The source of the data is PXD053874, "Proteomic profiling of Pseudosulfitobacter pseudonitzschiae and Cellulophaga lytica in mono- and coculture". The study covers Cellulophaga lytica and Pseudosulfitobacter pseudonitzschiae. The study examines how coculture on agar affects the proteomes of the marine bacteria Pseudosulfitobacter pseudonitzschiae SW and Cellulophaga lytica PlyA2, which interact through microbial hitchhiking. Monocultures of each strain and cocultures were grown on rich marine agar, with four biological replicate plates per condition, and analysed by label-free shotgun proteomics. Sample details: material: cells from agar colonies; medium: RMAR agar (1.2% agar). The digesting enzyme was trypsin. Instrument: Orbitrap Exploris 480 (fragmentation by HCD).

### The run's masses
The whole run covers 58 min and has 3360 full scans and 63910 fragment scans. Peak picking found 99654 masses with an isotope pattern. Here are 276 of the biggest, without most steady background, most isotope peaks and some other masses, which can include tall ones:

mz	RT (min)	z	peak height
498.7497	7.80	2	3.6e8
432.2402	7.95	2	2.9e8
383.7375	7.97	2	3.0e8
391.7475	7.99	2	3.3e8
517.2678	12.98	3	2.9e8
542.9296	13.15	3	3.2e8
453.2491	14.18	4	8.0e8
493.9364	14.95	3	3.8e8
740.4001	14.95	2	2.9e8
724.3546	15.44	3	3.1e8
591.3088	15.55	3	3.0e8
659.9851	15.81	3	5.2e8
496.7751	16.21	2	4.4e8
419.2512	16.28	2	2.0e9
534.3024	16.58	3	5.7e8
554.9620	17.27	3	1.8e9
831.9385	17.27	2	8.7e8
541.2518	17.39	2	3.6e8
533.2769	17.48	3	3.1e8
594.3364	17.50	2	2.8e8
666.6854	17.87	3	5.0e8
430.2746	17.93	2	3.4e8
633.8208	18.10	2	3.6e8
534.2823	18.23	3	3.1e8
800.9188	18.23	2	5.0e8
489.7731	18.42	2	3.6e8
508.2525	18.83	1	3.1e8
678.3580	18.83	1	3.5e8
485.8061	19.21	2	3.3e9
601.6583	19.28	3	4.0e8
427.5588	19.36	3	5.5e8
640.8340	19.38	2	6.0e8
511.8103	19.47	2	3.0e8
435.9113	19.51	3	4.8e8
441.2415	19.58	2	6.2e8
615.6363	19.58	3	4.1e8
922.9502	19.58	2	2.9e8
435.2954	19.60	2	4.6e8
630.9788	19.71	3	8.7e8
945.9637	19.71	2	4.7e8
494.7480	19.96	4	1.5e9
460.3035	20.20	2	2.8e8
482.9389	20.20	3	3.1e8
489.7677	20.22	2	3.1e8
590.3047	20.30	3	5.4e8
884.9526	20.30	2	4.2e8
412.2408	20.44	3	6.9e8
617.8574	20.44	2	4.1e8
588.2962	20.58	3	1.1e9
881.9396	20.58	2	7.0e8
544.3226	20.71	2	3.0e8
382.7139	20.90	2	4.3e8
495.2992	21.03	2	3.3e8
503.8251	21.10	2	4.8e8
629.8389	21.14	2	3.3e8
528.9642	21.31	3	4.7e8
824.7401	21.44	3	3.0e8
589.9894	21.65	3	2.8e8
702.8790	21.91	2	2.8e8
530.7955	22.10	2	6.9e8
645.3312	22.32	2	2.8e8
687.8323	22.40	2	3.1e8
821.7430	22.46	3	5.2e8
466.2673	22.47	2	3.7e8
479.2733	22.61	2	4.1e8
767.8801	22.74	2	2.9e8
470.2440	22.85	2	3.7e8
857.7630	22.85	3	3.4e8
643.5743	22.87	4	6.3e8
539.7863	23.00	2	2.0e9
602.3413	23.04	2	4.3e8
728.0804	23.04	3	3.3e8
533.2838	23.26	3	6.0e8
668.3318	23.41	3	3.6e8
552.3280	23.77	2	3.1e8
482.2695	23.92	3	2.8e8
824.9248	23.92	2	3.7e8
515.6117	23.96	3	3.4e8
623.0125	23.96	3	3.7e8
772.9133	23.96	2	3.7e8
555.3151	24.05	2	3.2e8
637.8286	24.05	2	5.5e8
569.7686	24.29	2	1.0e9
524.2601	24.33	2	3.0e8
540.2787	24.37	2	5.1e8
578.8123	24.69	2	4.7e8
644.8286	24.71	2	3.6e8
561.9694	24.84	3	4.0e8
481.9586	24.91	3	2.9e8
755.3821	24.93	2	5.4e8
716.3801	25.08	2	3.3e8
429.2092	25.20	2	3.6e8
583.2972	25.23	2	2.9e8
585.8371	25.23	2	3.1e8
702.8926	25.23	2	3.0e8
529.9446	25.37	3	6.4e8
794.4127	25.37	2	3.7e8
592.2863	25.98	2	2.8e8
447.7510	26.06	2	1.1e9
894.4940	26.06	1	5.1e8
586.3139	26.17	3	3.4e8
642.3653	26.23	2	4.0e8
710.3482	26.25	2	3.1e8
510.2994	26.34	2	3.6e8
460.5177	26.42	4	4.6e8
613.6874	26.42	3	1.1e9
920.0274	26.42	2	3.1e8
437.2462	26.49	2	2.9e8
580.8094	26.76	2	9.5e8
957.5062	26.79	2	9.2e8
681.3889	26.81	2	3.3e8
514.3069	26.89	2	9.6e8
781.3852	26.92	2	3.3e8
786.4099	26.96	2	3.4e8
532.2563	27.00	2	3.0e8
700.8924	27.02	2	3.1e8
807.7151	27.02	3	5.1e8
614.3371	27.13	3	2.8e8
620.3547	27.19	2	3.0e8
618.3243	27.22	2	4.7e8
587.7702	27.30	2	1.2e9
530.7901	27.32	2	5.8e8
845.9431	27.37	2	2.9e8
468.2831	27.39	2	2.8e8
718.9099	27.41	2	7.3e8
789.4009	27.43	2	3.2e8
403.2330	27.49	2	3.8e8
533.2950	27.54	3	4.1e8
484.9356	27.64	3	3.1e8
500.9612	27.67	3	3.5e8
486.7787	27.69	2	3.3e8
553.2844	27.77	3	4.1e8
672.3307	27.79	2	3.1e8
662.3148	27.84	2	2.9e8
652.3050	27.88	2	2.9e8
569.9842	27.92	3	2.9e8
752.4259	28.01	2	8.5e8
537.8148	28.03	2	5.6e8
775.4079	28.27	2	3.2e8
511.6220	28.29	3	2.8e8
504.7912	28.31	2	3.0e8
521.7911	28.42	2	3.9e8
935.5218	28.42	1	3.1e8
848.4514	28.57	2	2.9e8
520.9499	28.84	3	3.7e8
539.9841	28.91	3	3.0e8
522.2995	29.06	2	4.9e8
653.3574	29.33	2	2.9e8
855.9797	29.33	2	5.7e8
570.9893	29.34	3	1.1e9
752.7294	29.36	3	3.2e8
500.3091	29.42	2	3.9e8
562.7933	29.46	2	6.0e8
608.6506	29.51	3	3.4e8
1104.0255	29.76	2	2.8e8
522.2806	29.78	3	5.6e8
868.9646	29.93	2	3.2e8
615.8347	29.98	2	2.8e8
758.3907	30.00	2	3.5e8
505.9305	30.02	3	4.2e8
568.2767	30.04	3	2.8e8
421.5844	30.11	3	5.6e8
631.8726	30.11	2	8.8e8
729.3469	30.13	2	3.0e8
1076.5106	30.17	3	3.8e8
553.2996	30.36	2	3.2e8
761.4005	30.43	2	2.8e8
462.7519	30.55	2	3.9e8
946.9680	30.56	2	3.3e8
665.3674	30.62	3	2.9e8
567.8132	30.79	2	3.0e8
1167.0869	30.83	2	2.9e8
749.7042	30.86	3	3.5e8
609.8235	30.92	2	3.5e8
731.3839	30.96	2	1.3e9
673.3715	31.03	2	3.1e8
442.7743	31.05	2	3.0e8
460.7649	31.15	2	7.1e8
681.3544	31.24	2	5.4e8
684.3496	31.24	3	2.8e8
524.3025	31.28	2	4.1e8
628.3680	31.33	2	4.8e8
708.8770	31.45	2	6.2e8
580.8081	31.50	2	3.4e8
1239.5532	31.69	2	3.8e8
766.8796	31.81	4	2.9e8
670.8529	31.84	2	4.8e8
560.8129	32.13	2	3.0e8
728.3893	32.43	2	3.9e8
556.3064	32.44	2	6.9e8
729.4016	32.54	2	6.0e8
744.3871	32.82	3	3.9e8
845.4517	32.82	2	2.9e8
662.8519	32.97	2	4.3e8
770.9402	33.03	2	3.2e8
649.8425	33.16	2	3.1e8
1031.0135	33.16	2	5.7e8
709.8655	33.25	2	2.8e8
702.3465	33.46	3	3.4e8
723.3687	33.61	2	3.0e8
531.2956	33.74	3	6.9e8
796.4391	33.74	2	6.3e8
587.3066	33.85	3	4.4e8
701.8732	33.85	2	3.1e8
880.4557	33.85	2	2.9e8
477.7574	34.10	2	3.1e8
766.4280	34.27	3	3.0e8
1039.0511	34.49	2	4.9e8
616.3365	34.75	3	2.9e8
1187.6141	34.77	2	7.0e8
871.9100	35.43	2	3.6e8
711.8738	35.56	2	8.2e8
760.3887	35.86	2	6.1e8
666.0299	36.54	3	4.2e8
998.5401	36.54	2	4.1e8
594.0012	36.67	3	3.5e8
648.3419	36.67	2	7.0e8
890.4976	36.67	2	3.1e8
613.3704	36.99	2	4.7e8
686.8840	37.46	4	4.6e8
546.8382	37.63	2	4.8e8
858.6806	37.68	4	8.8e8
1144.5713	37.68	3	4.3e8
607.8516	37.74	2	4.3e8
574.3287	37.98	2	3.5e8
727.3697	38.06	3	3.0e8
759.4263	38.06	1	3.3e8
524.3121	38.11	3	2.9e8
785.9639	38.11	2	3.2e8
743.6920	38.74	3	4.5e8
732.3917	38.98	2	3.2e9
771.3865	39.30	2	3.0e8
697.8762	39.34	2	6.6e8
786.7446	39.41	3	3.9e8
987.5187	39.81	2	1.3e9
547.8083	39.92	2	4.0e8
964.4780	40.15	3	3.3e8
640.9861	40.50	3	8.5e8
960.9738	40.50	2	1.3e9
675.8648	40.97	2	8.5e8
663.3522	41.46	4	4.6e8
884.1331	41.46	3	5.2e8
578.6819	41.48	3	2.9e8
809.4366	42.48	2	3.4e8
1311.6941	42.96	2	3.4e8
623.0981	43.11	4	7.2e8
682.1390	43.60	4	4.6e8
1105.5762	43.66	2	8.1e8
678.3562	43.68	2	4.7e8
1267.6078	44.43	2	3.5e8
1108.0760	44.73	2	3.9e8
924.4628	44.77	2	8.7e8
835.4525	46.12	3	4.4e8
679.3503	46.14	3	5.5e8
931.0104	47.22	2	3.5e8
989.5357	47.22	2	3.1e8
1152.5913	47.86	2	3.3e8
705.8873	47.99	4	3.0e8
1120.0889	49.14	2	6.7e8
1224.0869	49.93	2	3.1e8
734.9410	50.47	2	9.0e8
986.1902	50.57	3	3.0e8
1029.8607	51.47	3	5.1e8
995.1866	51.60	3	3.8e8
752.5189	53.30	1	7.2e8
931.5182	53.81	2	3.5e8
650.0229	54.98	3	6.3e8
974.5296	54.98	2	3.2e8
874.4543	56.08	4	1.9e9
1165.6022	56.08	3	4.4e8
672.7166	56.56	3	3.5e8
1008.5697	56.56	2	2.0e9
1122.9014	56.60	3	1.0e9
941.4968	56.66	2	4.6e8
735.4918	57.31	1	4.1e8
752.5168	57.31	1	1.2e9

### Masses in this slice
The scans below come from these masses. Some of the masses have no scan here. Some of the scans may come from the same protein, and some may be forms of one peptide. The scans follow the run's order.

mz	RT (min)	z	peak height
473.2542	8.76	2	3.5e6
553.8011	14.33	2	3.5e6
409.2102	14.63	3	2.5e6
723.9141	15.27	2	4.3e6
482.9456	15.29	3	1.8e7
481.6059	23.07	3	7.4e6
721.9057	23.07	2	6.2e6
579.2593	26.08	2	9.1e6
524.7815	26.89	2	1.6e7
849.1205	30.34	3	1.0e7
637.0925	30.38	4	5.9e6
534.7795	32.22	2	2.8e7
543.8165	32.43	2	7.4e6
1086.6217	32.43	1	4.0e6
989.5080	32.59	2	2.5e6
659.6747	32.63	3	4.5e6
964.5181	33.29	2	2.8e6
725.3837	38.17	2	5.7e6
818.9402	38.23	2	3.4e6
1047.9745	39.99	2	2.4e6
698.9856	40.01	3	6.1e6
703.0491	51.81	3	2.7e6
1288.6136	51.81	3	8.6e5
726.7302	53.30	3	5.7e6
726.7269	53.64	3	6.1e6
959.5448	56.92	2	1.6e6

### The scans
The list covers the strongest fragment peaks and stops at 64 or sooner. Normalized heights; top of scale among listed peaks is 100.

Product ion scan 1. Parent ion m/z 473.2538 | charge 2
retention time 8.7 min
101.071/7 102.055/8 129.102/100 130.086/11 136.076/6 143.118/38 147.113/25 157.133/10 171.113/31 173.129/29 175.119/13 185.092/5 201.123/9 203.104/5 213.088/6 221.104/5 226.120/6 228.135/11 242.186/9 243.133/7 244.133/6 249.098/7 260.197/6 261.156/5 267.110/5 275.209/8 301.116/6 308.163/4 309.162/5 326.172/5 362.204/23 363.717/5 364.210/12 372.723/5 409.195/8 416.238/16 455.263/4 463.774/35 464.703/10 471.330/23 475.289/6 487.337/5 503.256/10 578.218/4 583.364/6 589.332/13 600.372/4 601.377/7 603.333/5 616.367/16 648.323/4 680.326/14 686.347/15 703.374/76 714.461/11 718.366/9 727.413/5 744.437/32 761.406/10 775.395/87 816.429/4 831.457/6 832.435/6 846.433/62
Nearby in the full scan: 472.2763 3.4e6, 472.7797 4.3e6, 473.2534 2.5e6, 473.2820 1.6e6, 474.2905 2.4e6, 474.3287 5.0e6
Ion assignments:
* 147.113 = y1
* 775.395 = y7
* 846.433 = y8
* 171.113 = b2
* 228.135 = b3
* 129.102 = y1-H2O
* 130.086 = y1-NH3
* 143.118 = a2
* 101.071 = imm Q
Top candidate: VAGSDLQQK - 0.60; or anything else - 0.40

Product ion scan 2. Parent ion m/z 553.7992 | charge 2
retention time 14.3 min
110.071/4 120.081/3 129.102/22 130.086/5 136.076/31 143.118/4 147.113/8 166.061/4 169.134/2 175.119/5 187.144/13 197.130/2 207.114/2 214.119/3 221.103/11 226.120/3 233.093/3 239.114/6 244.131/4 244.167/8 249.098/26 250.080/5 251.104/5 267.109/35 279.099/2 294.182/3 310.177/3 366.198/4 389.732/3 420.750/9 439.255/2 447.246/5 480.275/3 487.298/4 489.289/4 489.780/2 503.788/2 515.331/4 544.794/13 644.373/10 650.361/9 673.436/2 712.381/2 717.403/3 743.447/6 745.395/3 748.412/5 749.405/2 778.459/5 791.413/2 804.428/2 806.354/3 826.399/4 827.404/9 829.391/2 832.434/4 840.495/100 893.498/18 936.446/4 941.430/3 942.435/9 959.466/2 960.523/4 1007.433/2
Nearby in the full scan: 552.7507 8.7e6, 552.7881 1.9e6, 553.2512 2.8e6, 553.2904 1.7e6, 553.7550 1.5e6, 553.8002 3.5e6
Ion assignments:
* 175.119 = y1
* 515.331 = y5
* 644.373 = y6
* 743.447 = y7
* 840.495 = y8
* 420.750 = y8++
* 267.109 = b2
* 804.428 = b7
* 960.523 = y9-NH3
* 480.275 = y9-H2O++
* 249.098 = b2-H2O
* 239.114 = a2
* 544.794 = prec-H2O++
* 169.134 = int PV-CO
* 197.130 = int PV
* 439.255 = int PVEI
* 110.071 = imm H
Top candidate: EHPVEIVGAR - 0.90

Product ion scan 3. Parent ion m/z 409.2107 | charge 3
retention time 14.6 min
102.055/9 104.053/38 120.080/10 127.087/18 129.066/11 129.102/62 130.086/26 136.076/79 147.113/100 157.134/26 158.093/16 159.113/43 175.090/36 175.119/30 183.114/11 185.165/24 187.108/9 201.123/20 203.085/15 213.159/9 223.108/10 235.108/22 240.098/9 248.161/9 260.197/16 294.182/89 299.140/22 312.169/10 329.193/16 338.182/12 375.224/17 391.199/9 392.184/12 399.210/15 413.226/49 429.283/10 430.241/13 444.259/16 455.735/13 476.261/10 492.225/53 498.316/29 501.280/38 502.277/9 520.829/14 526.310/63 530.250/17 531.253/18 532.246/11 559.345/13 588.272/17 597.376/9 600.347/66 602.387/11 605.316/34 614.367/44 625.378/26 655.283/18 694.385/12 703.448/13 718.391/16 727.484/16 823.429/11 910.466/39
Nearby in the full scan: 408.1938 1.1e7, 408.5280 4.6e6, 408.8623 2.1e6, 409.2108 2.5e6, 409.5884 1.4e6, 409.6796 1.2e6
Ion assignments:
* 147.113 = y1
* 694.385 = y6
* 823.429 = y7
* 910.466 = y8
* 455.735 = y8++
* 203.085 = b2
* 532.246 = b5
* 129.102 = y1-H2O
* 130.086 = y1-NH3
* 531.253 = b10-H2O++
* 175.090 = a2
* 102.055 = imm E
* 104.053 = imm M
* 136.076 = imm Y
Top candidate: MAISEAYQGKK - 0.90
Likely co-fragmented peptide: RGAQIVVATPGR/3 at m/z 408.91, with y1 175.119, y3 329.193, b4 413.226, y4 430.241, y5 501.280, b5 526.310, y6 600.347, b6 625.378

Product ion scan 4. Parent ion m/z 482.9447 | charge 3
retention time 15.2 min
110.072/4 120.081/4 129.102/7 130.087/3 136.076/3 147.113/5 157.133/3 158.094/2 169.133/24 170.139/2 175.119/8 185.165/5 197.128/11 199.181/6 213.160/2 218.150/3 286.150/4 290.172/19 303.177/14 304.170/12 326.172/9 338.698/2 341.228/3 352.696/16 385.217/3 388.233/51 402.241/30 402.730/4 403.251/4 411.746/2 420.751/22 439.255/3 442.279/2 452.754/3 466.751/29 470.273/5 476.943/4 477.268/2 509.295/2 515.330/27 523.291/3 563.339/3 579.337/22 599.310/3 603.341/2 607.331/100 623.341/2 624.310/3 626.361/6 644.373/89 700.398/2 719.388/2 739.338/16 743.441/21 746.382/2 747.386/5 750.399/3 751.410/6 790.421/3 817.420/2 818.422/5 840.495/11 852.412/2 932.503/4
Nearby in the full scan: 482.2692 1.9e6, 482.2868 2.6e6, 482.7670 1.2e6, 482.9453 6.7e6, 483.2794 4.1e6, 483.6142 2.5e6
Against scan 2, this peptide measures about 340.23 Da heavier. Recurring here: scan 2's y1, y5, y6, y7, y8 and y8++. Shifted by that mass: that scan's b2 to 607.331 (b5 here).
Ion assignments:
* 175.119 = y1
* 303.177 = y3
* 515.330 = y5
* 644.373 = y6
* 743.441 = y7
* 840.495 = y8
* 420.751 = y8++
* 341.228 = b3
* 470.273 = b4
* 607.331 = b5
* 304.170 = b5++
* 352.696 = b6++
* 932.503 = b8
* 466.751 = b8++
* 523.291 = b9++
* 158.094 = y1-NH3
* 286.150 = y3-NH3
* 385.217 = y4-NH3
* 626.361 = y6-H2O
* 411.746 = y8-H2O++
* 623.341 = y11-NH3++
* 157.133 = a2
* 442.279 = a4
* 579.337 = a5
* 476.943 = prec-H2O+++
* 477.268 = prec-NH3+++
* 169.133 = int PV-CO
* 185.165 = int IV-CO
* 197.128 = int PV
* 213.160 = int IV
* 326.172 = int PVE
* 439.255 = int PVEI
* 110.072 = imm H
* 170.139 = int PV-CO 13C
Top candidate: ALREHPVEIVGAR - 0.99

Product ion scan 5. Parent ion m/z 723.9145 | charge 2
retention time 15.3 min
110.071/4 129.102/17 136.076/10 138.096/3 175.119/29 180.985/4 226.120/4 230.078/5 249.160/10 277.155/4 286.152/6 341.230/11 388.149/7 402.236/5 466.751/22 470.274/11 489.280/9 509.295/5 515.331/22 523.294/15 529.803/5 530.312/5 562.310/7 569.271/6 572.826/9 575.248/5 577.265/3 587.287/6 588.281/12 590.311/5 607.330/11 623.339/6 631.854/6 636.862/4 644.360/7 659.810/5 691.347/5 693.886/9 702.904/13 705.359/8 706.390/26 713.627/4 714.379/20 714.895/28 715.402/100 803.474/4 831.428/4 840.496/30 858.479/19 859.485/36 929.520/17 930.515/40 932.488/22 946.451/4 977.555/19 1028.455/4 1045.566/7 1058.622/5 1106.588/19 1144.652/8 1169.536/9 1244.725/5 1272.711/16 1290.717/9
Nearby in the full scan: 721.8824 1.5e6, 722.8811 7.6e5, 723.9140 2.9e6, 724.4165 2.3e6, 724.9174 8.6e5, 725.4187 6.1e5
Same neutral mass as scan 4, in a different charge state and at about the same time. Shared peaks include that scan's b4, b5, b8, b8++, b9++, y1, y5 and y8.
Ion assignments:
* 175.119 = y1
* 515.331 = y5
* 840.496 = y8
* 977.555 = y9
* 489.280 = y9++
* 1106.588 = y10
* 631.854 = y11++
* 341.230 = b3
* 470.274 = b4
* 607.330 = b5
* 402.236 = b7++
* 932.488 = b8
* 466.751 = b8++
* 1045.566 = b9
* 523.294 = b9++
* 1144.652 = b10
* 572.826 = b10++
* 1272.711 = b12
* 636.862 = b12++
* 286.152 = y3-NH3
* 623.339 = y11-NH3++
* 590.311 = b5-NH3
* 715.402 = prec-NH3++
* 110.071 = imm H
Top candidate: ALREHPVEIVGAR - 0.99

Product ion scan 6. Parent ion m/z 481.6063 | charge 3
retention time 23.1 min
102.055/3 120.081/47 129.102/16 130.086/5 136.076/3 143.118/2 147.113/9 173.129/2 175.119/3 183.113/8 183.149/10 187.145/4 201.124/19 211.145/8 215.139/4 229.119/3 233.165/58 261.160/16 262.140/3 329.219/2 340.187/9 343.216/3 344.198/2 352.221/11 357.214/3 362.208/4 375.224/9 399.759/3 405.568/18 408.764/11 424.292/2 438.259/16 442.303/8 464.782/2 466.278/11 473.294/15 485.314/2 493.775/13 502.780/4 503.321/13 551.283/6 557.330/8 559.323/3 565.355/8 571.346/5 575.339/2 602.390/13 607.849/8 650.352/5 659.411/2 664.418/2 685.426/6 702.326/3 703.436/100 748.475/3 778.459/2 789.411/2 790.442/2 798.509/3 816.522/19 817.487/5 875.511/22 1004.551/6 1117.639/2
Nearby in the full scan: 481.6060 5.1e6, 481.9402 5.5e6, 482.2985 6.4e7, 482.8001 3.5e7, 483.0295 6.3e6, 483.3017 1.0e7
Ion assignments:
* 175.119 = y1
* 466.278 = y3
* 664.418 = y5
* 778.459 = y6
* 875.511 = y7
* 438.259 = y7++
* 1004.551 = y8
* 502.780 = y8++
* 1117.639 = y9
* 559.323 = y9++
* 607.849 = y10++
* 405.568 = y10+++
* 229.119 = b2
* 493.775 = y8-H2O++
* 102.055 = a1
* 201.124 = a2
* 340.187 = int PLE
* 551.283 = int PLEPN
* 650.352 = int PLEPNV
* 136.076 = imm Y
Top candidate: EVPLEPNVVYKR - 0.99
Likely co-fragmented peptide: FLTVKLDK/2 at m/z 482.30, with y1 147.113, b2 261.160, y2 262.140, b3 362.208, y3 375.224, y4 503.321, y5 602.390, y6 703.436, y7 816.522, b7 817.487

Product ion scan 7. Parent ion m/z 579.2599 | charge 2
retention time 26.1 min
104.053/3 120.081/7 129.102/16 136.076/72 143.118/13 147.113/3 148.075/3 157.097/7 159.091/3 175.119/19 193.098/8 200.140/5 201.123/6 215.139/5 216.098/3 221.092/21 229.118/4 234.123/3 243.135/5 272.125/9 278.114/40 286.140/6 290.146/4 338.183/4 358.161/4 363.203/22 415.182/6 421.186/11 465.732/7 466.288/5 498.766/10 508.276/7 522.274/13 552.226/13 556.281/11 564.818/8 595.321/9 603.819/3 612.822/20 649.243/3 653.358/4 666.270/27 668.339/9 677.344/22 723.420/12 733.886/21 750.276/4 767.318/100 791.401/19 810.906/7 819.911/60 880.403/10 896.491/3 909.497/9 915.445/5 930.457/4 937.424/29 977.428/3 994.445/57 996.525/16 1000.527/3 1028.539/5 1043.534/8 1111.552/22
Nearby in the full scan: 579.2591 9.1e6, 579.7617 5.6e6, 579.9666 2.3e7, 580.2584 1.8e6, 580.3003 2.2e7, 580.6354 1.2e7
Ion assignments:
* 175.119 = y1
* 290.146 = y2
* 421.186 = y3
* 552.226 = y4
* 666.270 = y5
* 767.318 = y6
* 880.403 = y7
* 937.424 = y8
* 994.445 = y9
* 221.092 = b2
* 278.114 = b3
* 649.243 = y5-NH3
* 977.428 = y9-NH3
* 193.098 = a2
* 215.139 = int IT
* 216.098 = int TN
* 104.053 = imm M
* 136.076 = imm Y
Top candidate: YGGITNMMDR - 0.99
Likely co-fragmented peptide: VGDLELDSWKEKYR/3 at m/z 579.97, with b2 157.097, b3 272.125, y2 338.183, y4 595.321, y5 723.420, y6 909.497, y7 996.525, y8 1111.552

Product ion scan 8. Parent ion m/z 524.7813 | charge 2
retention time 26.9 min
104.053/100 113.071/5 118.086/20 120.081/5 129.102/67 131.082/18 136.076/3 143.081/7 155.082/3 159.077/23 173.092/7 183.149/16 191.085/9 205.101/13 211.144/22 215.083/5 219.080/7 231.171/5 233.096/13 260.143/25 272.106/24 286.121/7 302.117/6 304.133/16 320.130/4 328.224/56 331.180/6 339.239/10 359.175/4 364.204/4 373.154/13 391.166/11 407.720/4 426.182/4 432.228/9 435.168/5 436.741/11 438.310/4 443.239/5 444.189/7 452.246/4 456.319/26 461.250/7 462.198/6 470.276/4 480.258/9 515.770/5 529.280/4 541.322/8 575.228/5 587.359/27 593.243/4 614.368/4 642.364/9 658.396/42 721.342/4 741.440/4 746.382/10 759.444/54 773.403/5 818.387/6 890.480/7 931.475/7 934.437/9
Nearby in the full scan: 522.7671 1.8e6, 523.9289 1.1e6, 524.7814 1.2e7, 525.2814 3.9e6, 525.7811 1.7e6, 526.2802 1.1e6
Ion assignments:
* 118.086 = y1
* 231.171 = y2
* 328.224 = y3
* 456.319 = y4
* 587.359 = y5
* 658.396 = y6
* 759.444 = y7
* 890.480 = y8
* 159.077 = b2
* 391.166 = b4
* 462.198 = b5
* 593.243 = b6
* 721.342 = b7
* 818.387 = b8
* 931.475 = b9
* 438.310 = y4-H2O
* 741.440 = y7-H2O
* 436.741 = y8-H2O++
* 480.258 = y9-H2O++
* 272.106 = b3-H2O
* 373.154 = b4-H2O
* 444.189 = b5-H2O
* 575.228 = b6-H2O
* 131.082 = a2
* 155.082 = int TA-H2O
* 173.092 = int TA
* 183.149 = int PI-CO
* 191.085 = int SM-CO
* 205.101 = int MT-CO
* 211.144 = int PI
* 215.083 = int MT-H2O
* 219.080 = int SM
* 233.096 = int MT
* 260.143 = int MK
* 286.121 = int MTA-H2O
* 302.117 = int SMT-H2O
* 304.133 = int MTA
* 320.130 = int SMT
* 331.180 = int AMK
* 339.239 = int KPI
* 432.228 = int TAMK
* 104.053 = imm M
Top candidate: ASMTAMKPIV - 0.99

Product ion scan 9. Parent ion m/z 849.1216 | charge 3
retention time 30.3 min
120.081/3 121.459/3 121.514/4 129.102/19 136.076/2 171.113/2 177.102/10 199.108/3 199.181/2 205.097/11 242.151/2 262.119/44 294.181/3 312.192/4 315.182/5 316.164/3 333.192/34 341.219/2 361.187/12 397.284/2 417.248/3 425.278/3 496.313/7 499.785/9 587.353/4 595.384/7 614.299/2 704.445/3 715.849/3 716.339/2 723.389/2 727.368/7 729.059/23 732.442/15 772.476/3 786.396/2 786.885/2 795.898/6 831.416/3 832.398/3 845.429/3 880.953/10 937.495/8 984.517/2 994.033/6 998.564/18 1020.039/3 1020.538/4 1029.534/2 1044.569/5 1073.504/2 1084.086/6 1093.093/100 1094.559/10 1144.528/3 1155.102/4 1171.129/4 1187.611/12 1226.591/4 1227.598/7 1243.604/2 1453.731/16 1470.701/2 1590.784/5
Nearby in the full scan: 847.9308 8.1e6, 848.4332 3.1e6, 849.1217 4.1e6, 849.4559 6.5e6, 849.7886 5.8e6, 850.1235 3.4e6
Ion assignments:
* 417.248 = y4
* 587.353 = y6
* 294.181 = y6++
* 772.476 = y8
* 998.564 = y10
* 499.785 = y10++
* 1453.731 = y14
* 727.368 = y14++
* 1590.784 = y15
* 795.898 = y15++
* 845.429 = y16++
* 880.953 = y17++
* 937.495 = y18++
* 994.033 = y19++
* 1044.569 = y20++
* 1093.093 = y21++
* 1171.129 = y23++
* 205.097 = b2
* 262.119 = b3
* 361.187 = b4
* 129.102 = y1-H2O
* 786.885 = y15-H2O++
* 1084.086 = y21-H2O++
* 177.102 = a2
* 333.192 = a4
* 171.113 = int AV
* 199.108 = int PT
* 242.151 = int GLA
* 312.192 = int PTL
* 397.284 = int LIAV
* 425.278 = int PTLI
* 496.313 = int PTLIA
* 595.384 = int PTLIAV
* 120.081 = imm F
Top candidate: GFGVPTLIAVHPENDPEGKGLAQAK - 0.99

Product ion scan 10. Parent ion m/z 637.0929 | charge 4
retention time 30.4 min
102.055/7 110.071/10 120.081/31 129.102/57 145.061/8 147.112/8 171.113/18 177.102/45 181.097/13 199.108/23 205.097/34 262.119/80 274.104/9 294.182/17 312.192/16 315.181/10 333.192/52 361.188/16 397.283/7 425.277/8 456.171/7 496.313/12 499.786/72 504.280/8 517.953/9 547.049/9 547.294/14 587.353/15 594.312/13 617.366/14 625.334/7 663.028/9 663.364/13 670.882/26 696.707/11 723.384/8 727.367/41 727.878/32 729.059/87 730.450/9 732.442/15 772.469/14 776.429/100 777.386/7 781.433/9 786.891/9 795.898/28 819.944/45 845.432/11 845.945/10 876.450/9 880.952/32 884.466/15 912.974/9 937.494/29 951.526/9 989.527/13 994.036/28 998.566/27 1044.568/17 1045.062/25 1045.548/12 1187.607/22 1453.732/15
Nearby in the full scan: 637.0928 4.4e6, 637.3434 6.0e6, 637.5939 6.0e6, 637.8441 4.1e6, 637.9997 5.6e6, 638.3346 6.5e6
The same neutral mass as scan 9, in a different charge state and at about the same time. Shared peaks include scan 9's y14, y14++, y15++, y16++, y17++, y18++, y19++ and y20++.
Ion assignments:
* 147.112 = y1
* 587.353 = y6
* 294.182 = y6++
* 772.469 = y8
* 998.566 = y10
* 499.786 = y10++
* 1453.732 = y14
* 727.367 = y14++
* 795.898 = y15++
* 845.432 = y16++
* 880.952 = y17++
* 937.494 = y18++
* 625.334 = y18+++
* 994.036 = y19++
* 663.028 = y19+++
* 1044.568 = y20++
* 696.707 = y20+++
* 729.059 = y21+++
* 205.097 = b2
* 262.119 = b3
* 361.188 = b4
* 129.102 = y1-H2O
* 786.891 = y15-H2O++
* 177.102 = a2
* 333.192 = a4
* 171.113 = int AV
* 181.097 = int PT-H2O
* 199.108 = int PT
* 312.192 = int PTL
* 397.283 = int LIAV
* 425.277 = int PTLI
* 456.171 = int PEND
* 496.313 = int PTLIA
* 102.055 = imm E
* 110.071 = imm H
* 120.081 = imm F
* 663.364 = y19+++ 13C
* 1045.062 = y20++ 13C
Top candidate: GFGVPTLIAVHPENDPEGKGLAQAK - 0.99
Likely co-fragmented peptide: SGESPNPDRELLIESLR/3 at m/z 638.00, with b2 145.061, b3 274.104, y4 504.280, y5 617.366, y6 730.450

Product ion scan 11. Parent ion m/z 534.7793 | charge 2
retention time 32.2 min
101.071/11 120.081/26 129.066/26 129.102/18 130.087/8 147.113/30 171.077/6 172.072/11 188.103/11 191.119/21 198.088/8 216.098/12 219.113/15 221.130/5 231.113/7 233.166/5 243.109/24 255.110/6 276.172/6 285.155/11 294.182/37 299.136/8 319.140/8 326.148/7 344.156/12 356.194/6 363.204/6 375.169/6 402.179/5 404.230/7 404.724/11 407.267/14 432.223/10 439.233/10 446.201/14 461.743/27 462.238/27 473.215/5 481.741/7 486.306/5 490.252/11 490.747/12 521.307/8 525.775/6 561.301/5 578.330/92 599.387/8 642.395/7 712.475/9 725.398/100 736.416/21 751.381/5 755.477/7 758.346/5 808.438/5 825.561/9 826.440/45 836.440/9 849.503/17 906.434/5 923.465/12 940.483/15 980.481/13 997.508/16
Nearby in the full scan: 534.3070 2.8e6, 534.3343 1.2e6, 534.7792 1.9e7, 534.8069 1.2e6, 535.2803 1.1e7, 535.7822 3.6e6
Ion assignments: none made
Top candidate: not identified

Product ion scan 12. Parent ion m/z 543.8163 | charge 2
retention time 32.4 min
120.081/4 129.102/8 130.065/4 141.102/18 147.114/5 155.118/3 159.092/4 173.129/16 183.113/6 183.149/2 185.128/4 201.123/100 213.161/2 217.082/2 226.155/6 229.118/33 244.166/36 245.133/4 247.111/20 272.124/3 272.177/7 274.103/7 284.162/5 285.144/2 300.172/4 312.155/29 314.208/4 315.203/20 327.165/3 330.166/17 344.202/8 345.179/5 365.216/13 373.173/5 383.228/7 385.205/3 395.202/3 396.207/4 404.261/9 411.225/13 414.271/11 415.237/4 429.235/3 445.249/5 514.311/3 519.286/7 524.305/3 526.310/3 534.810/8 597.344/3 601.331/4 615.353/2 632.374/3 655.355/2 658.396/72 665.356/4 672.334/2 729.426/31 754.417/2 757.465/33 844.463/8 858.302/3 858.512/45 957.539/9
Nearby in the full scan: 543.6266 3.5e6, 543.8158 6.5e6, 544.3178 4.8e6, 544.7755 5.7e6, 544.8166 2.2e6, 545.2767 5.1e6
Ion assignments:
* 147.114 = y1
* 244.166 = y2
* 315.203 = y3
* 414.271 = y4
* 658.396 = y6
* 757.465 = y7
* 858.512 = y8
* 229.118 = b2
* 330.166 = b3
* 429.235 = b4
* 129.102 = y1-H2O
* 226.155 = y2-H2O
* 312.155 = b3-H2O
* 411.225 = b4-H2O
* 524.305 = b5-H2O
* 655.355 = b6-H2O
* 754.417 = b7-H2O
* 201.123 = a2
* 534.810 = prec-H2O++
* 213.161 = int VI
* 245.133 = int IM
* 314.208 = int LTV
* 344.202 = int VIM
* 415.237 = int IMVA
* 445.249 = int TVIM
Top candidate: DLTVIMVAPK - 0.99
Likely co-fragmented peptide: IWTDGVIDPLDTRK/3 at m/z 543.63, with b2 300.172, y3 404.261, y4 519.286, y5 632.374, b6 672.334, y6 729.426, y8 957.539

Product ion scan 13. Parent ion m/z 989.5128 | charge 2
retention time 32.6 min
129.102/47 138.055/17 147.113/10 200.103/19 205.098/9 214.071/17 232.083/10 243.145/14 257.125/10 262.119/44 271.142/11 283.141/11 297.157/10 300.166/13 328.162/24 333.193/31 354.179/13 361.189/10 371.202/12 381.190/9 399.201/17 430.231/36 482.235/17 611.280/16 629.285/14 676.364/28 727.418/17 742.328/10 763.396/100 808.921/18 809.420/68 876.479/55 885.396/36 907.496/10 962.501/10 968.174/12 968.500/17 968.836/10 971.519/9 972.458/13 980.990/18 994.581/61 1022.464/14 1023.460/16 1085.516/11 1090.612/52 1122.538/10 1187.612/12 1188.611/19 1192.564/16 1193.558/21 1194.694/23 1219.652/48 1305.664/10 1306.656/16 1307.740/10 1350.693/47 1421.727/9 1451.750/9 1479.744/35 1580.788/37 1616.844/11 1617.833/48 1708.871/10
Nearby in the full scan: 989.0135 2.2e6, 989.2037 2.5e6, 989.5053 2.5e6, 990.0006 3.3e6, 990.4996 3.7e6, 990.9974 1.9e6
Ion assignments:
* 147.113 = y1
* 430.231 = y4
* 885.396 = y8
* 1022.464 = y9
* 1192.564 = y11
* 1616.844 = y15
* 808.921 = y15++
* 205.098 = b2
* 262.119 = b3
* 361.189 = b4
* 129.102 = y1-H2O
* 333.193 = a4
* 809.420 = y15++ 13C
* 1023.460 = y9 13C
* 1193.558 = y11 13C
Top candidate: GFGVPTLIAVHPENDPEGK with an M+1 precursor - 0.90

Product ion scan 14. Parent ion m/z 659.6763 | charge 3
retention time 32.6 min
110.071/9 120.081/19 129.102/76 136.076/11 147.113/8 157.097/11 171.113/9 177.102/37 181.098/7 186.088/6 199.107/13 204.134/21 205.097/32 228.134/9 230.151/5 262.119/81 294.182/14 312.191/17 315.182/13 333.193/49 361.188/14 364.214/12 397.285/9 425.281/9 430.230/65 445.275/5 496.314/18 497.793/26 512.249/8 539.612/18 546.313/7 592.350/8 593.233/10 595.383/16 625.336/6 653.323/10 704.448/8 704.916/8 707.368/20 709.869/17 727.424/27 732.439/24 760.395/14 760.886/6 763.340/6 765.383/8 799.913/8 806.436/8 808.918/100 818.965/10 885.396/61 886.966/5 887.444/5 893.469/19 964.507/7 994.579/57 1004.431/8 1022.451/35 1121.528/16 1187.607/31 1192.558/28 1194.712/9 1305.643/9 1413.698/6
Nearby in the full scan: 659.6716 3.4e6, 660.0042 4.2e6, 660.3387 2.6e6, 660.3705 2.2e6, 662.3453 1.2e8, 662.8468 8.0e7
Compared with scan 10, this peptide measures about 568.34 Da lighter. Recurring here: that scan's b2, b3, b4 and y1. Shifted by that mass, divided by the ion's charge: that scan's y8 to 204.134 (y2 here), y10 to 430.230 (y4 here), y14 to 885.396 (y8 here), y18++ to 653.323 (y12++ here), y19++ to 709.869 (y13++ here).
Ion assignments:
* 147.113 = y1
* 204.134 = y2
* 430.230 = y4
* 885.396 = y8
* 1022.451 = y9
* 1121.528 = y10
* 1192.558 = y11
* 1305.643 = y12
* 653.323 = y12++
* 709.869 = y13++
* 760.395 = y14++
* 808.918 = y15++
* 886.966 = y17++
* 205.097 = b2
* 262.119 = b3
* 361.188 = b4
* 887.444 = b17++
* 129.102 = y1-H2O
* 799.913 = y15-H2O++
* 177.102 = a2
* 333.193 = a4
* 157.097 = int GV
* 171.113 = int AV
* 181.098 = int PT-H2O
* 199.107 = int PT
* 294.182 = int PTL-H2O
* 312.191 = int PTL
* 496.314 = int PTLIA
* 595.383 = int PTLIAV
* 110.071 = imm H
* 120.081 = imm F
Top candidate: GFGVPTLIAVHPENDPEGK - 0.99
Likely co-fragmented peptide: TKLTILNNDASVDFANIK/3 at m/z 659.70, with b2 230.151, y4 445.275, y6 707.368, y7 806.436, y8 893.469, y9 964.507

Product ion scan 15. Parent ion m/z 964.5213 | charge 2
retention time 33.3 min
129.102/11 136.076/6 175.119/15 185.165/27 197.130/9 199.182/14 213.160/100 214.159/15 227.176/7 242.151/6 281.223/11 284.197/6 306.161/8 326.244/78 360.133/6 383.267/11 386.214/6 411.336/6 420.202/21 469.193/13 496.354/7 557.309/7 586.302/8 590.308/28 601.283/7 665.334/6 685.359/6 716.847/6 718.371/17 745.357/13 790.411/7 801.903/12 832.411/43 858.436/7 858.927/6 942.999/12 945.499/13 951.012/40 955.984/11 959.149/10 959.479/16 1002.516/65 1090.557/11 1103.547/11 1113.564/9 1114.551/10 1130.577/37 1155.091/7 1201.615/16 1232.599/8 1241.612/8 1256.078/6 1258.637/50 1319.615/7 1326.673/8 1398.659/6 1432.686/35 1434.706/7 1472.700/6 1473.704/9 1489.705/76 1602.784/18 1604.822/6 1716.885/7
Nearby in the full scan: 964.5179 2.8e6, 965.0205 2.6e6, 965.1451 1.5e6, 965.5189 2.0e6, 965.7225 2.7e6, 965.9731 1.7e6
Ion assignments:
* 175.119 = y1
* 306.161 = y2
* 420.202 = y3
* 590.308 = y5
* 718.371 = y6
* 832.411 = y7
* 945.499 = y8
* 1002.516 = y9
* 1130.577 = y10
* 1201.615 = y11
* 1258.637 = y12
* 1432.686 = y13
* 716.847 = y13++
* 1489.705 = y14
* 745.357 = y14++
* 1602.784 = y15
* 801.903 = y15++
* 858.436 = y16++
* 213.160 = b2
* 326.244 = b3
* 496.354 = b5
* 1113.564 = y10-NH3
* 1241.612 = y12-NH3
* 185.165 = a2
* 199.182 = int II-CO
* 227.176 = int II
* 284.197 = int IIG
* 360.133 = int GC[+71.0371]GA
* 383.267 = int VIIG
Top candidate: IVIIGC[+71.0371]GAQGLNQGLNMR - 0.90

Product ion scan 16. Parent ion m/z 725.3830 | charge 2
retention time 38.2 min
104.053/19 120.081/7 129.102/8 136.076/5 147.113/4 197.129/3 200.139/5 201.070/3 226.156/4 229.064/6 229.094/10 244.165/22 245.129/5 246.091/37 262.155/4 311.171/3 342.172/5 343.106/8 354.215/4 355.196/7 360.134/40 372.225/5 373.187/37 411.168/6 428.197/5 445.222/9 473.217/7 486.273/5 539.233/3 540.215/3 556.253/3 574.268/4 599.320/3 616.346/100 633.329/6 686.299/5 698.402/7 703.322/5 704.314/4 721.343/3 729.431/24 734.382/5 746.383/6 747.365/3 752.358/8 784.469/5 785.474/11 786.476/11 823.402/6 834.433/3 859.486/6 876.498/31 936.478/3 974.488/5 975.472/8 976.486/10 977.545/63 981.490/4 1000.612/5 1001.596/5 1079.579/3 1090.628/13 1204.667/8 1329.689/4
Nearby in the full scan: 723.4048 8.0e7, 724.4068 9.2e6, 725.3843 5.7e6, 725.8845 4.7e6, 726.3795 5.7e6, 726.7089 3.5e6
Ion assignments:
* 147.113 = y1
* 244.165 = y2
* 372.225 = y3
* 616.346 = y5
* 729.431 = y6
* 876.498 = y7
* 977.545 = y8
* 1090.628 = y9
* 1204.667 = y10
* 246.091 = b2
* 360.134 = b3
* 473.217 = b4
* 574.268 = b5
* 129.102 = y1-H2O
* 226.156 = y2-H2O
* 354.215 = y3-H2O
* 355.196 = y3-NH3
* 599.320 = y5-NH3
* 229.064 = b2-NH3
* 343.106 = b3-NH3
* 556.253 = b5-H2O
* 703.322 = b6-H2O
* 704.314 = b6-NH3
* 445.222 = a4
* 229.094 = int NN
* 245.129 = int PF
* 373.187 = int PFQ
* 486.273 = int IPFQ
* 104.053 = imm M
* 120.081 = imm F
Top candidate: MNNLTFIPFQPK - 0.99

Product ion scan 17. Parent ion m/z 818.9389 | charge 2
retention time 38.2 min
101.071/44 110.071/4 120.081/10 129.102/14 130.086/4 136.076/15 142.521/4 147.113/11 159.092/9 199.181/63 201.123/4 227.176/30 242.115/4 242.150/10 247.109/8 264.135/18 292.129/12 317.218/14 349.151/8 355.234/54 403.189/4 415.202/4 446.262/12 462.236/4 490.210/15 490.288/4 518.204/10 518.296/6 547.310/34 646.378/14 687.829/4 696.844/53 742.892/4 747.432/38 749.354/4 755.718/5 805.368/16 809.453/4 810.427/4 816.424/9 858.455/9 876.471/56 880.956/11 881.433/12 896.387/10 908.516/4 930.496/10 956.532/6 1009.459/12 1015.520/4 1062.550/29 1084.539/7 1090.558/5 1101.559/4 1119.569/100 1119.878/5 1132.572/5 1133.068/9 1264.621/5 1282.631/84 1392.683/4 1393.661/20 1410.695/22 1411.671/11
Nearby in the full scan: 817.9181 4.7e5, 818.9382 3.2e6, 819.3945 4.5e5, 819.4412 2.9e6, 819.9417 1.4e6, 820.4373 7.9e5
Ion assignments:
* 147.113 = y1
* 317.218 = y3
* 446.262 = y4
* 547.310 = y5
* 646.378 = y6
* 747.432 = y7
* 876.471 = y8
* 1062.550 = y9
* 1119.569 = y10
* 1282.631 = y11
* 1410.695 = y12
* 227.176 = b2
* 355.234 = b3
* 518.296 = b4
* 1090.558 = b9
* 129.102 = y1-H2O
* 130.086 = y1-NH3
* 858.455 = y8-H2O
* 1101.559 = y10-H2O
* 1264.621 = y11-H2O
* 1392.683 = y12-H2O
* 1393.661 = y12-NH3
* 696.844 = y12-H2O++
* 199.181 = a2
* 810.427 = prec-NH3++
* 201.123 = int TV
* 242.150 = int IQ
* 264.135 = int QY-CO
* 292.129 = int QY
* 349.151 = int QYG
* 462.236 = int IQYG
* 101.071 = imm Q
* 136.076 = imm Y
* 159.092 = imm W
Top candidate: LIQYGWETVTEGLK - 0.99

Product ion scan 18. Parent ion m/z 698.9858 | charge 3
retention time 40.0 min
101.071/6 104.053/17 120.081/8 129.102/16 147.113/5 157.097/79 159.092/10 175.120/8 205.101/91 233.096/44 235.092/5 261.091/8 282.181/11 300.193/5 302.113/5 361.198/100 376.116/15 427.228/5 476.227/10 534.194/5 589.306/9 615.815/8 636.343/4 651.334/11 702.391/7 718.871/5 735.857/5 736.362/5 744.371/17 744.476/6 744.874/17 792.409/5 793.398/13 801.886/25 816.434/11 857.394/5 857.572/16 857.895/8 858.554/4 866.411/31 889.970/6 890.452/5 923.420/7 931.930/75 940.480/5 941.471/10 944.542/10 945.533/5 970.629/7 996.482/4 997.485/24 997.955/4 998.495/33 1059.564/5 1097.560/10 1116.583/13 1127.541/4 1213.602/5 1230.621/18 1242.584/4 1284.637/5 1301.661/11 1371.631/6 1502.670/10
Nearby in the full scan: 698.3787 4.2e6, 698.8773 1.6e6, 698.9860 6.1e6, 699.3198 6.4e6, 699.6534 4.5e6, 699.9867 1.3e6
Ion assignments:
* 175.120 = y1
* 361.198 = y2
* 476.227 = y3
* 589.306 = y4
* 702.391 = y5
* 816.434 = y6
* 944.542 = y7
* 1059.564 = y8
* 1116.583 = y9
* 1230.621 = y10
* 615.815 = y10++
* 1301.661 = y11
* 651.334 = y11++
* 744.371 = y12++
* 801.886 = y13++
* 866.411 = y14++
* 931.930 = y15++
* 233.096 = b2
* 1213.602 = y10-NH3
* 1284.637 = y11-NH3
* 735.857 = y12-NH3++
* 857.394 = y14-H2O++
* 857.895 = y14-NH3++
* 923.420 = y15-NH3++
* 205.101 = a2
* 261.091 = int ME
* 302.113 = int DW
* 376.116 = int MED
* 104.053 = imm M
* 159.092 = imm W
* 736.362 = y12-NH3++ 13C
* 744.874 = y12++ 13C
Top candidate: TMMEDWANGDKNLLDWR - 0.99

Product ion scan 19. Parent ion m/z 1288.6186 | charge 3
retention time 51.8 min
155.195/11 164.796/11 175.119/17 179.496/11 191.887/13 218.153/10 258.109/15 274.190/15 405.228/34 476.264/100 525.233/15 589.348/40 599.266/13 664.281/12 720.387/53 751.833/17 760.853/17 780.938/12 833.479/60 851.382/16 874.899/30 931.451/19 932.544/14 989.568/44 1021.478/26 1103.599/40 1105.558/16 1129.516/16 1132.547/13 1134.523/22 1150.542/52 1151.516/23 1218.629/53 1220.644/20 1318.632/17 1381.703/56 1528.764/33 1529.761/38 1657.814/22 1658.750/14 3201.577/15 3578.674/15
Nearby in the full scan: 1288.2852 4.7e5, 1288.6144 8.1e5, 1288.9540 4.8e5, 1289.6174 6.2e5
Ion assignments:
* 175.119 = y1
* 274.190 = y2
* 405.228 = y3
* 476.264 = y4
* 589.348 = y5
* 720.387 = y6
* 833.479 = y7
* 932.544 = y8
* 989.568 = y9
* 1103.599 = y10
* 1218.629 = y11
* 1381.703 = y12
* 1528.764 = y13
* 1657.814 = y14
* 1150.542 = b11
* 1318.632 = b13
* 760.853 = b15++
* 874.899 = b17++
* 931.451 = b18++
* 1132.547 = b11-H2O
* 751.833 = b15-H2O++
* 258.109 = int EQ
* 599.266 = int PASDVE
* 1529.761 = y13 13C
Top candidate: AATGETNFEKTPASDVEISEQEFYDNGVLMIAMVR with an M+1 precursor - 0.98

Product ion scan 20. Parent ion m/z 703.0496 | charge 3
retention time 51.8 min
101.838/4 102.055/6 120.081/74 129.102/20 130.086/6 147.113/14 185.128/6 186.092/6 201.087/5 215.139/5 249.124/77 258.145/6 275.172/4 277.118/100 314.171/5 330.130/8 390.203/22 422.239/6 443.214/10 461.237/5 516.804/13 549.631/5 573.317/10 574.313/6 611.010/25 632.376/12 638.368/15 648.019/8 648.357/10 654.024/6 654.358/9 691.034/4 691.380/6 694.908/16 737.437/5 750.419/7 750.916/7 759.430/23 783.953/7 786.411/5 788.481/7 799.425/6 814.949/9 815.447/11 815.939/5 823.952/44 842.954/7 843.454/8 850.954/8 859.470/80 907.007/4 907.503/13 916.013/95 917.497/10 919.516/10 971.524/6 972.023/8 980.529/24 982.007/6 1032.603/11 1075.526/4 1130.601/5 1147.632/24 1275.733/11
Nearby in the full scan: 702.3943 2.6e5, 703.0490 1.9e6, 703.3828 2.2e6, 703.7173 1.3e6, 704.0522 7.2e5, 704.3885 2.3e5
Ion assignments:
* 147.113 = y1
* 275.172 = y2
* 422.239 = y3
* 632.376 = y5
* 788.481 = y6
* 919.516 = y7
* 1032.603 = y8
* 516.804 = y8++
* 1147.632 = y9
* 574.313 = y9++
* 1275.733 = y10
* 638.368 = y10++
* 694.908 = y11++
* 759.430 = y12++
* 823.952 = y13++
* 859.470 = y14++
* 573.317 = y14+++
* 916.013 = y15++
* 611.010 = y15+++
* 980.529 = y16++
* 654.024 = y16+++
* 277.118 = b2
* 390.203 = b3
* 461.237 = b4
* 1075.526 = b9
* 843.454 = b14++
* 129.102 = y1-H2O
* 130.086 = y1-NH3
* 258.145 = y2-NH3
* 1130.601 = y9-NH3
* 750.419 = y12-H2O++
* 750.916 = y12-NH3++
* 814.949 = y13-H2O++
* 815.447 = y13-NH3++
* 850.954 = y14-NH3++
* 907.007 = y15-H2O++
* 907.503 = y15-NH3++
* 971.524 = y16-H2O++
* 249.124 = a2
* 185.128 = int LA
* 201.087 = int AE
* 314.171 = int ELA
* 330.130 = int AEE
* 443.214 = int ELAE
* 102.055 = imm E
* 120.081 = imm F
* 654.358 = y16+++ 13C
* 972.023 = y16-H2O++ 13C
Top candidate: FELAEELKDIMRPLFQK - 0.99

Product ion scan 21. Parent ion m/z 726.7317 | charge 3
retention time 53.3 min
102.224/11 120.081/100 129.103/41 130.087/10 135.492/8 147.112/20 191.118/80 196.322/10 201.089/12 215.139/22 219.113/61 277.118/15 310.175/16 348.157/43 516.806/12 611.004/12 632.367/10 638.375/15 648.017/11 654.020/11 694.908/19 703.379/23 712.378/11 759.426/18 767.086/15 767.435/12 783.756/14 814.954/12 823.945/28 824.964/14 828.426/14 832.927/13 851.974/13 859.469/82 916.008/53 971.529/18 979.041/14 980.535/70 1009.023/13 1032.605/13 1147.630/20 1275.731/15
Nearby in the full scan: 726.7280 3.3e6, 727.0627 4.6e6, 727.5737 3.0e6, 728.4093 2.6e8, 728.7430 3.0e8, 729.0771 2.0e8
Relative to scan 20, this peptide measures about 71.05 Da heavier. Recurring here: scan 20's y10++, y11++, y12++, y13++, y14++, y15++, y16++ and y16+++. Shifted by that mass: scan 20's b2 to 348.157 (b3 here).
Ion assignments:
* 147.112 = y1
* 632.367 = y5
* 1032.605 = y8
* 516.806 = y8++
* 1147.630 = y9
* 1275.731 = y10
* 638.375 = y10++
* 694.908 = y11++
* 759.426 = y12++
* 823.945 = y13++
* 859.469 = y14++
* 916.008 = y15++
* 980.535 = y16++
* 654.020 = y16+++
* 219.113 = b2
* 348.157 = b3
* 129.103 = y1-H2O
* 130.087 = y1-NH3
* 814.954 = y13-H2O++
* 971.529 = y16-H2O++
* 191.118 = a2
* 201.089 = int AE
* 277.118 = int FE
* 120.081 = imm F
Top candidate: AFELAEELKDIMRPLFQK - 0.90

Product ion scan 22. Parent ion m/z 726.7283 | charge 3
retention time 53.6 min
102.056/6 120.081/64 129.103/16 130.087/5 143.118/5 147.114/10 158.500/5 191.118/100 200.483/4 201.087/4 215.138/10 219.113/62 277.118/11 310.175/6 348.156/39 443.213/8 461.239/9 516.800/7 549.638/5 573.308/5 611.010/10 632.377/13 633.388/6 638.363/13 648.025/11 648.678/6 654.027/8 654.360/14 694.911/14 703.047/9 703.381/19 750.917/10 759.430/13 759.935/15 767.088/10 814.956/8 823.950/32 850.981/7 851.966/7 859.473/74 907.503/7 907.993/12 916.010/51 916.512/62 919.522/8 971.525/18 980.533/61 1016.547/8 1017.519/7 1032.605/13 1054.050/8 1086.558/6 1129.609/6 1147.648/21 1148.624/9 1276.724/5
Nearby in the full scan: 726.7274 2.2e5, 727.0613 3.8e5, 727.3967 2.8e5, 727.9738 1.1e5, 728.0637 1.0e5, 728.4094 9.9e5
Same precursor as scan 21 and at about the same time. Recurring here: that scan's y10++, y11++, y12++, y13++, y14++, y15++, y16++ and y16+++.
Ion assignments:
* 147.114 = y1
* 632.377 = y5
* 919.522 = y7
* 1032.605 = y8
* 516.800 = y8++
* 1147.648 = y9
* 638.363 = y10++
* 694.911 = y11++
* 759.430 = y12++
* 823.950 = y13++
* 859.473 = y14++
* 916.010 = y15++
* 611.010 = y15+++
* 980.533 = y16++
* 654.027 = y16+++
* 1054.050 = y17++
* 703.047 = y17+++
* 219.113 = b2
* 348.156 = b3
* 461.239 = b4
* 1016.547 = b17++
* 129.103 = y1-H2O
* 130.087 = y1-NH3
* 1129.609 = y9-H2O
* 750.917 = y12-NH3++
* 814.956 = y13-H2O++
* 907.503 = y15-NH3++
* 971.525 = y16-H2O++
* 191.118 = a2
* 201.087 = int AE
* 277.118 = int FE
* 443.213 = int ELAE
* 102.056 = imm E
* 120.081 = imm F
* 654.360 = y16+++ 13C
* 703.381 = y17+++ 13C
* 759.935 = y12++ 13C
* 916.512 = y15++ 13C
Top candidate: AFELAEELKDIMRPLFQK - 0.99

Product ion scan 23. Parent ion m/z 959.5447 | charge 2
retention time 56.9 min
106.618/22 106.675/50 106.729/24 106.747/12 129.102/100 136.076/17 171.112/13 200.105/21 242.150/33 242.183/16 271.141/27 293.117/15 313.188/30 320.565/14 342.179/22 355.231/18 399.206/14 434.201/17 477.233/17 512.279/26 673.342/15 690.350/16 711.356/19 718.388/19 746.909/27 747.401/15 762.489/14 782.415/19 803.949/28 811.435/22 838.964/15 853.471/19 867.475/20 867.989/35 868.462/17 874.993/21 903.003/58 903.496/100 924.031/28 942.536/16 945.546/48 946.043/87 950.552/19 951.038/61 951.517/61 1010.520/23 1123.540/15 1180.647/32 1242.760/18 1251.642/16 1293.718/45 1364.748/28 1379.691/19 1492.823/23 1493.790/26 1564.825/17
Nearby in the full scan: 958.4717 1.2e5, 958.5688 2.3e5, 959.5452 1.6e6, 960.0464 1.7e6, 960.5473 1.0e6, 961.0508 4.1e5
Ion assignments: none made
Top candidate: unknown

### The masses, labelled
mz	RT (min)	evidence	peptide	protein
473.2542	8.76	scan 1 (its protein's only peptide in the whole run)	VAGSDLQQK (uncertain)	methylated-DNA--[protein]-cysteine S-methyltransferase (A0A9Q2NP04), if the peptide is right (rests on one peptide)
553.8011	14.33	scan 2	EHPVEIVGAR	ilvC
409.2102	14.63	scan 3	MAISEAYQGKK	GCN5-related N-acetyltransferase (F0RAF9)
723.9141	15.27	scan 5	ALREHPVEIVGAR	ilvC
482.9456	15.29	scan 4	ALREHPVEIVGAR	ilvC
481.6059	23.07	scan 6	EVPLEPNVVYKR	GCN5-related N-acetyltransferase (F0RAF9)
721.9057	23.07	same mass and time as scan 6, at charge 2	EVPLEPNVVYKR	GCN5-related N-acetyltransferase (F0RAF9)
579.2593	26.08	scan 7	YGGITNMMDR	ilvC
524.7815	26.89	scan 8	ASMTAMKPIV	ilvC
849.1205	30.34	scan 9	GFGVPTLIAVHPENDPEGKGLAQAK	ilvC
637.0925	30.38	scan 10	GFGVPTLIAVHPENDPEGKGLAQAK	ilvC
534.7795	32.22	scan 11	unlabelled	-
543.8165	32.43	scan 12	DLTVIMVAPK	ilvC
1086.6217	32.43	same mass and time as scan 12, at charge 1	DLTVIMVAPK	ilvC
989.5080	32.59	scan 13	GFGVPTLIAVHPENDPEGK with an M+1 precursor	ilvC
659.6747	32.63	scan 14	GFGVPTLIAVHPENDPEGK	ilvC
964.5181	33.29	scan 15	IVIIGC[+71.0371]GAQGLNQGLNMR	ilvC
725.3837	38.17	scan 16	MNNLTFIPFQPK	GCN5-related N-acetyltransferase (F0RAF9)
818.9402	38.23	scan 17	LIQYGWETVTEGLK	ilvC
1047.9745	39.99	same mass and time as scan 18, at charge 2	TMMEDWANGDKNLLDWR	ilvC
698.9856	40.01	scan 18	TMMEDWANGDKNLLDWR	ilvC
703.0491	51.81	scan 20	FELAEELKDIMRPLFQK	ilvC
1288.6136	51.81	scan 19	AATGETNFEKTPASDVEISEQEFYDNGVLMIAMVR with an M+1 precursor	ilvC
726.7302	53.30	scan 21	AFELAEELKDIMRPLFQK	ilvC
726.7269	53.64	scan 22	AFELAEELKDIMRPLFQK	ilvC
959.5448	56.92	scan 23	unlabelled	-

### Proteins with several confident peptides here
- Scans 2, 4, 5, 7, 8, 9, 10, 12, 13, 14, 15, 17, 18, 19, 20, 21 and 22: 13 peptides of Ketol-acid reductoisomerase (NADP(+)) (ilvC, F0RAY9). These scans cover residues 40-57, 146-155, 168-192, 253-276, 285-302, 315-366, 467-479 and 482-491 of its 491 residues.
- Scans 3, 6 and 16: 3 peptides of GCN5-related N-acetyltransferase (Celly_2705, F0RAF9). These scans cover residues 1-12, 81-91 and 134-145 of its 155 residues.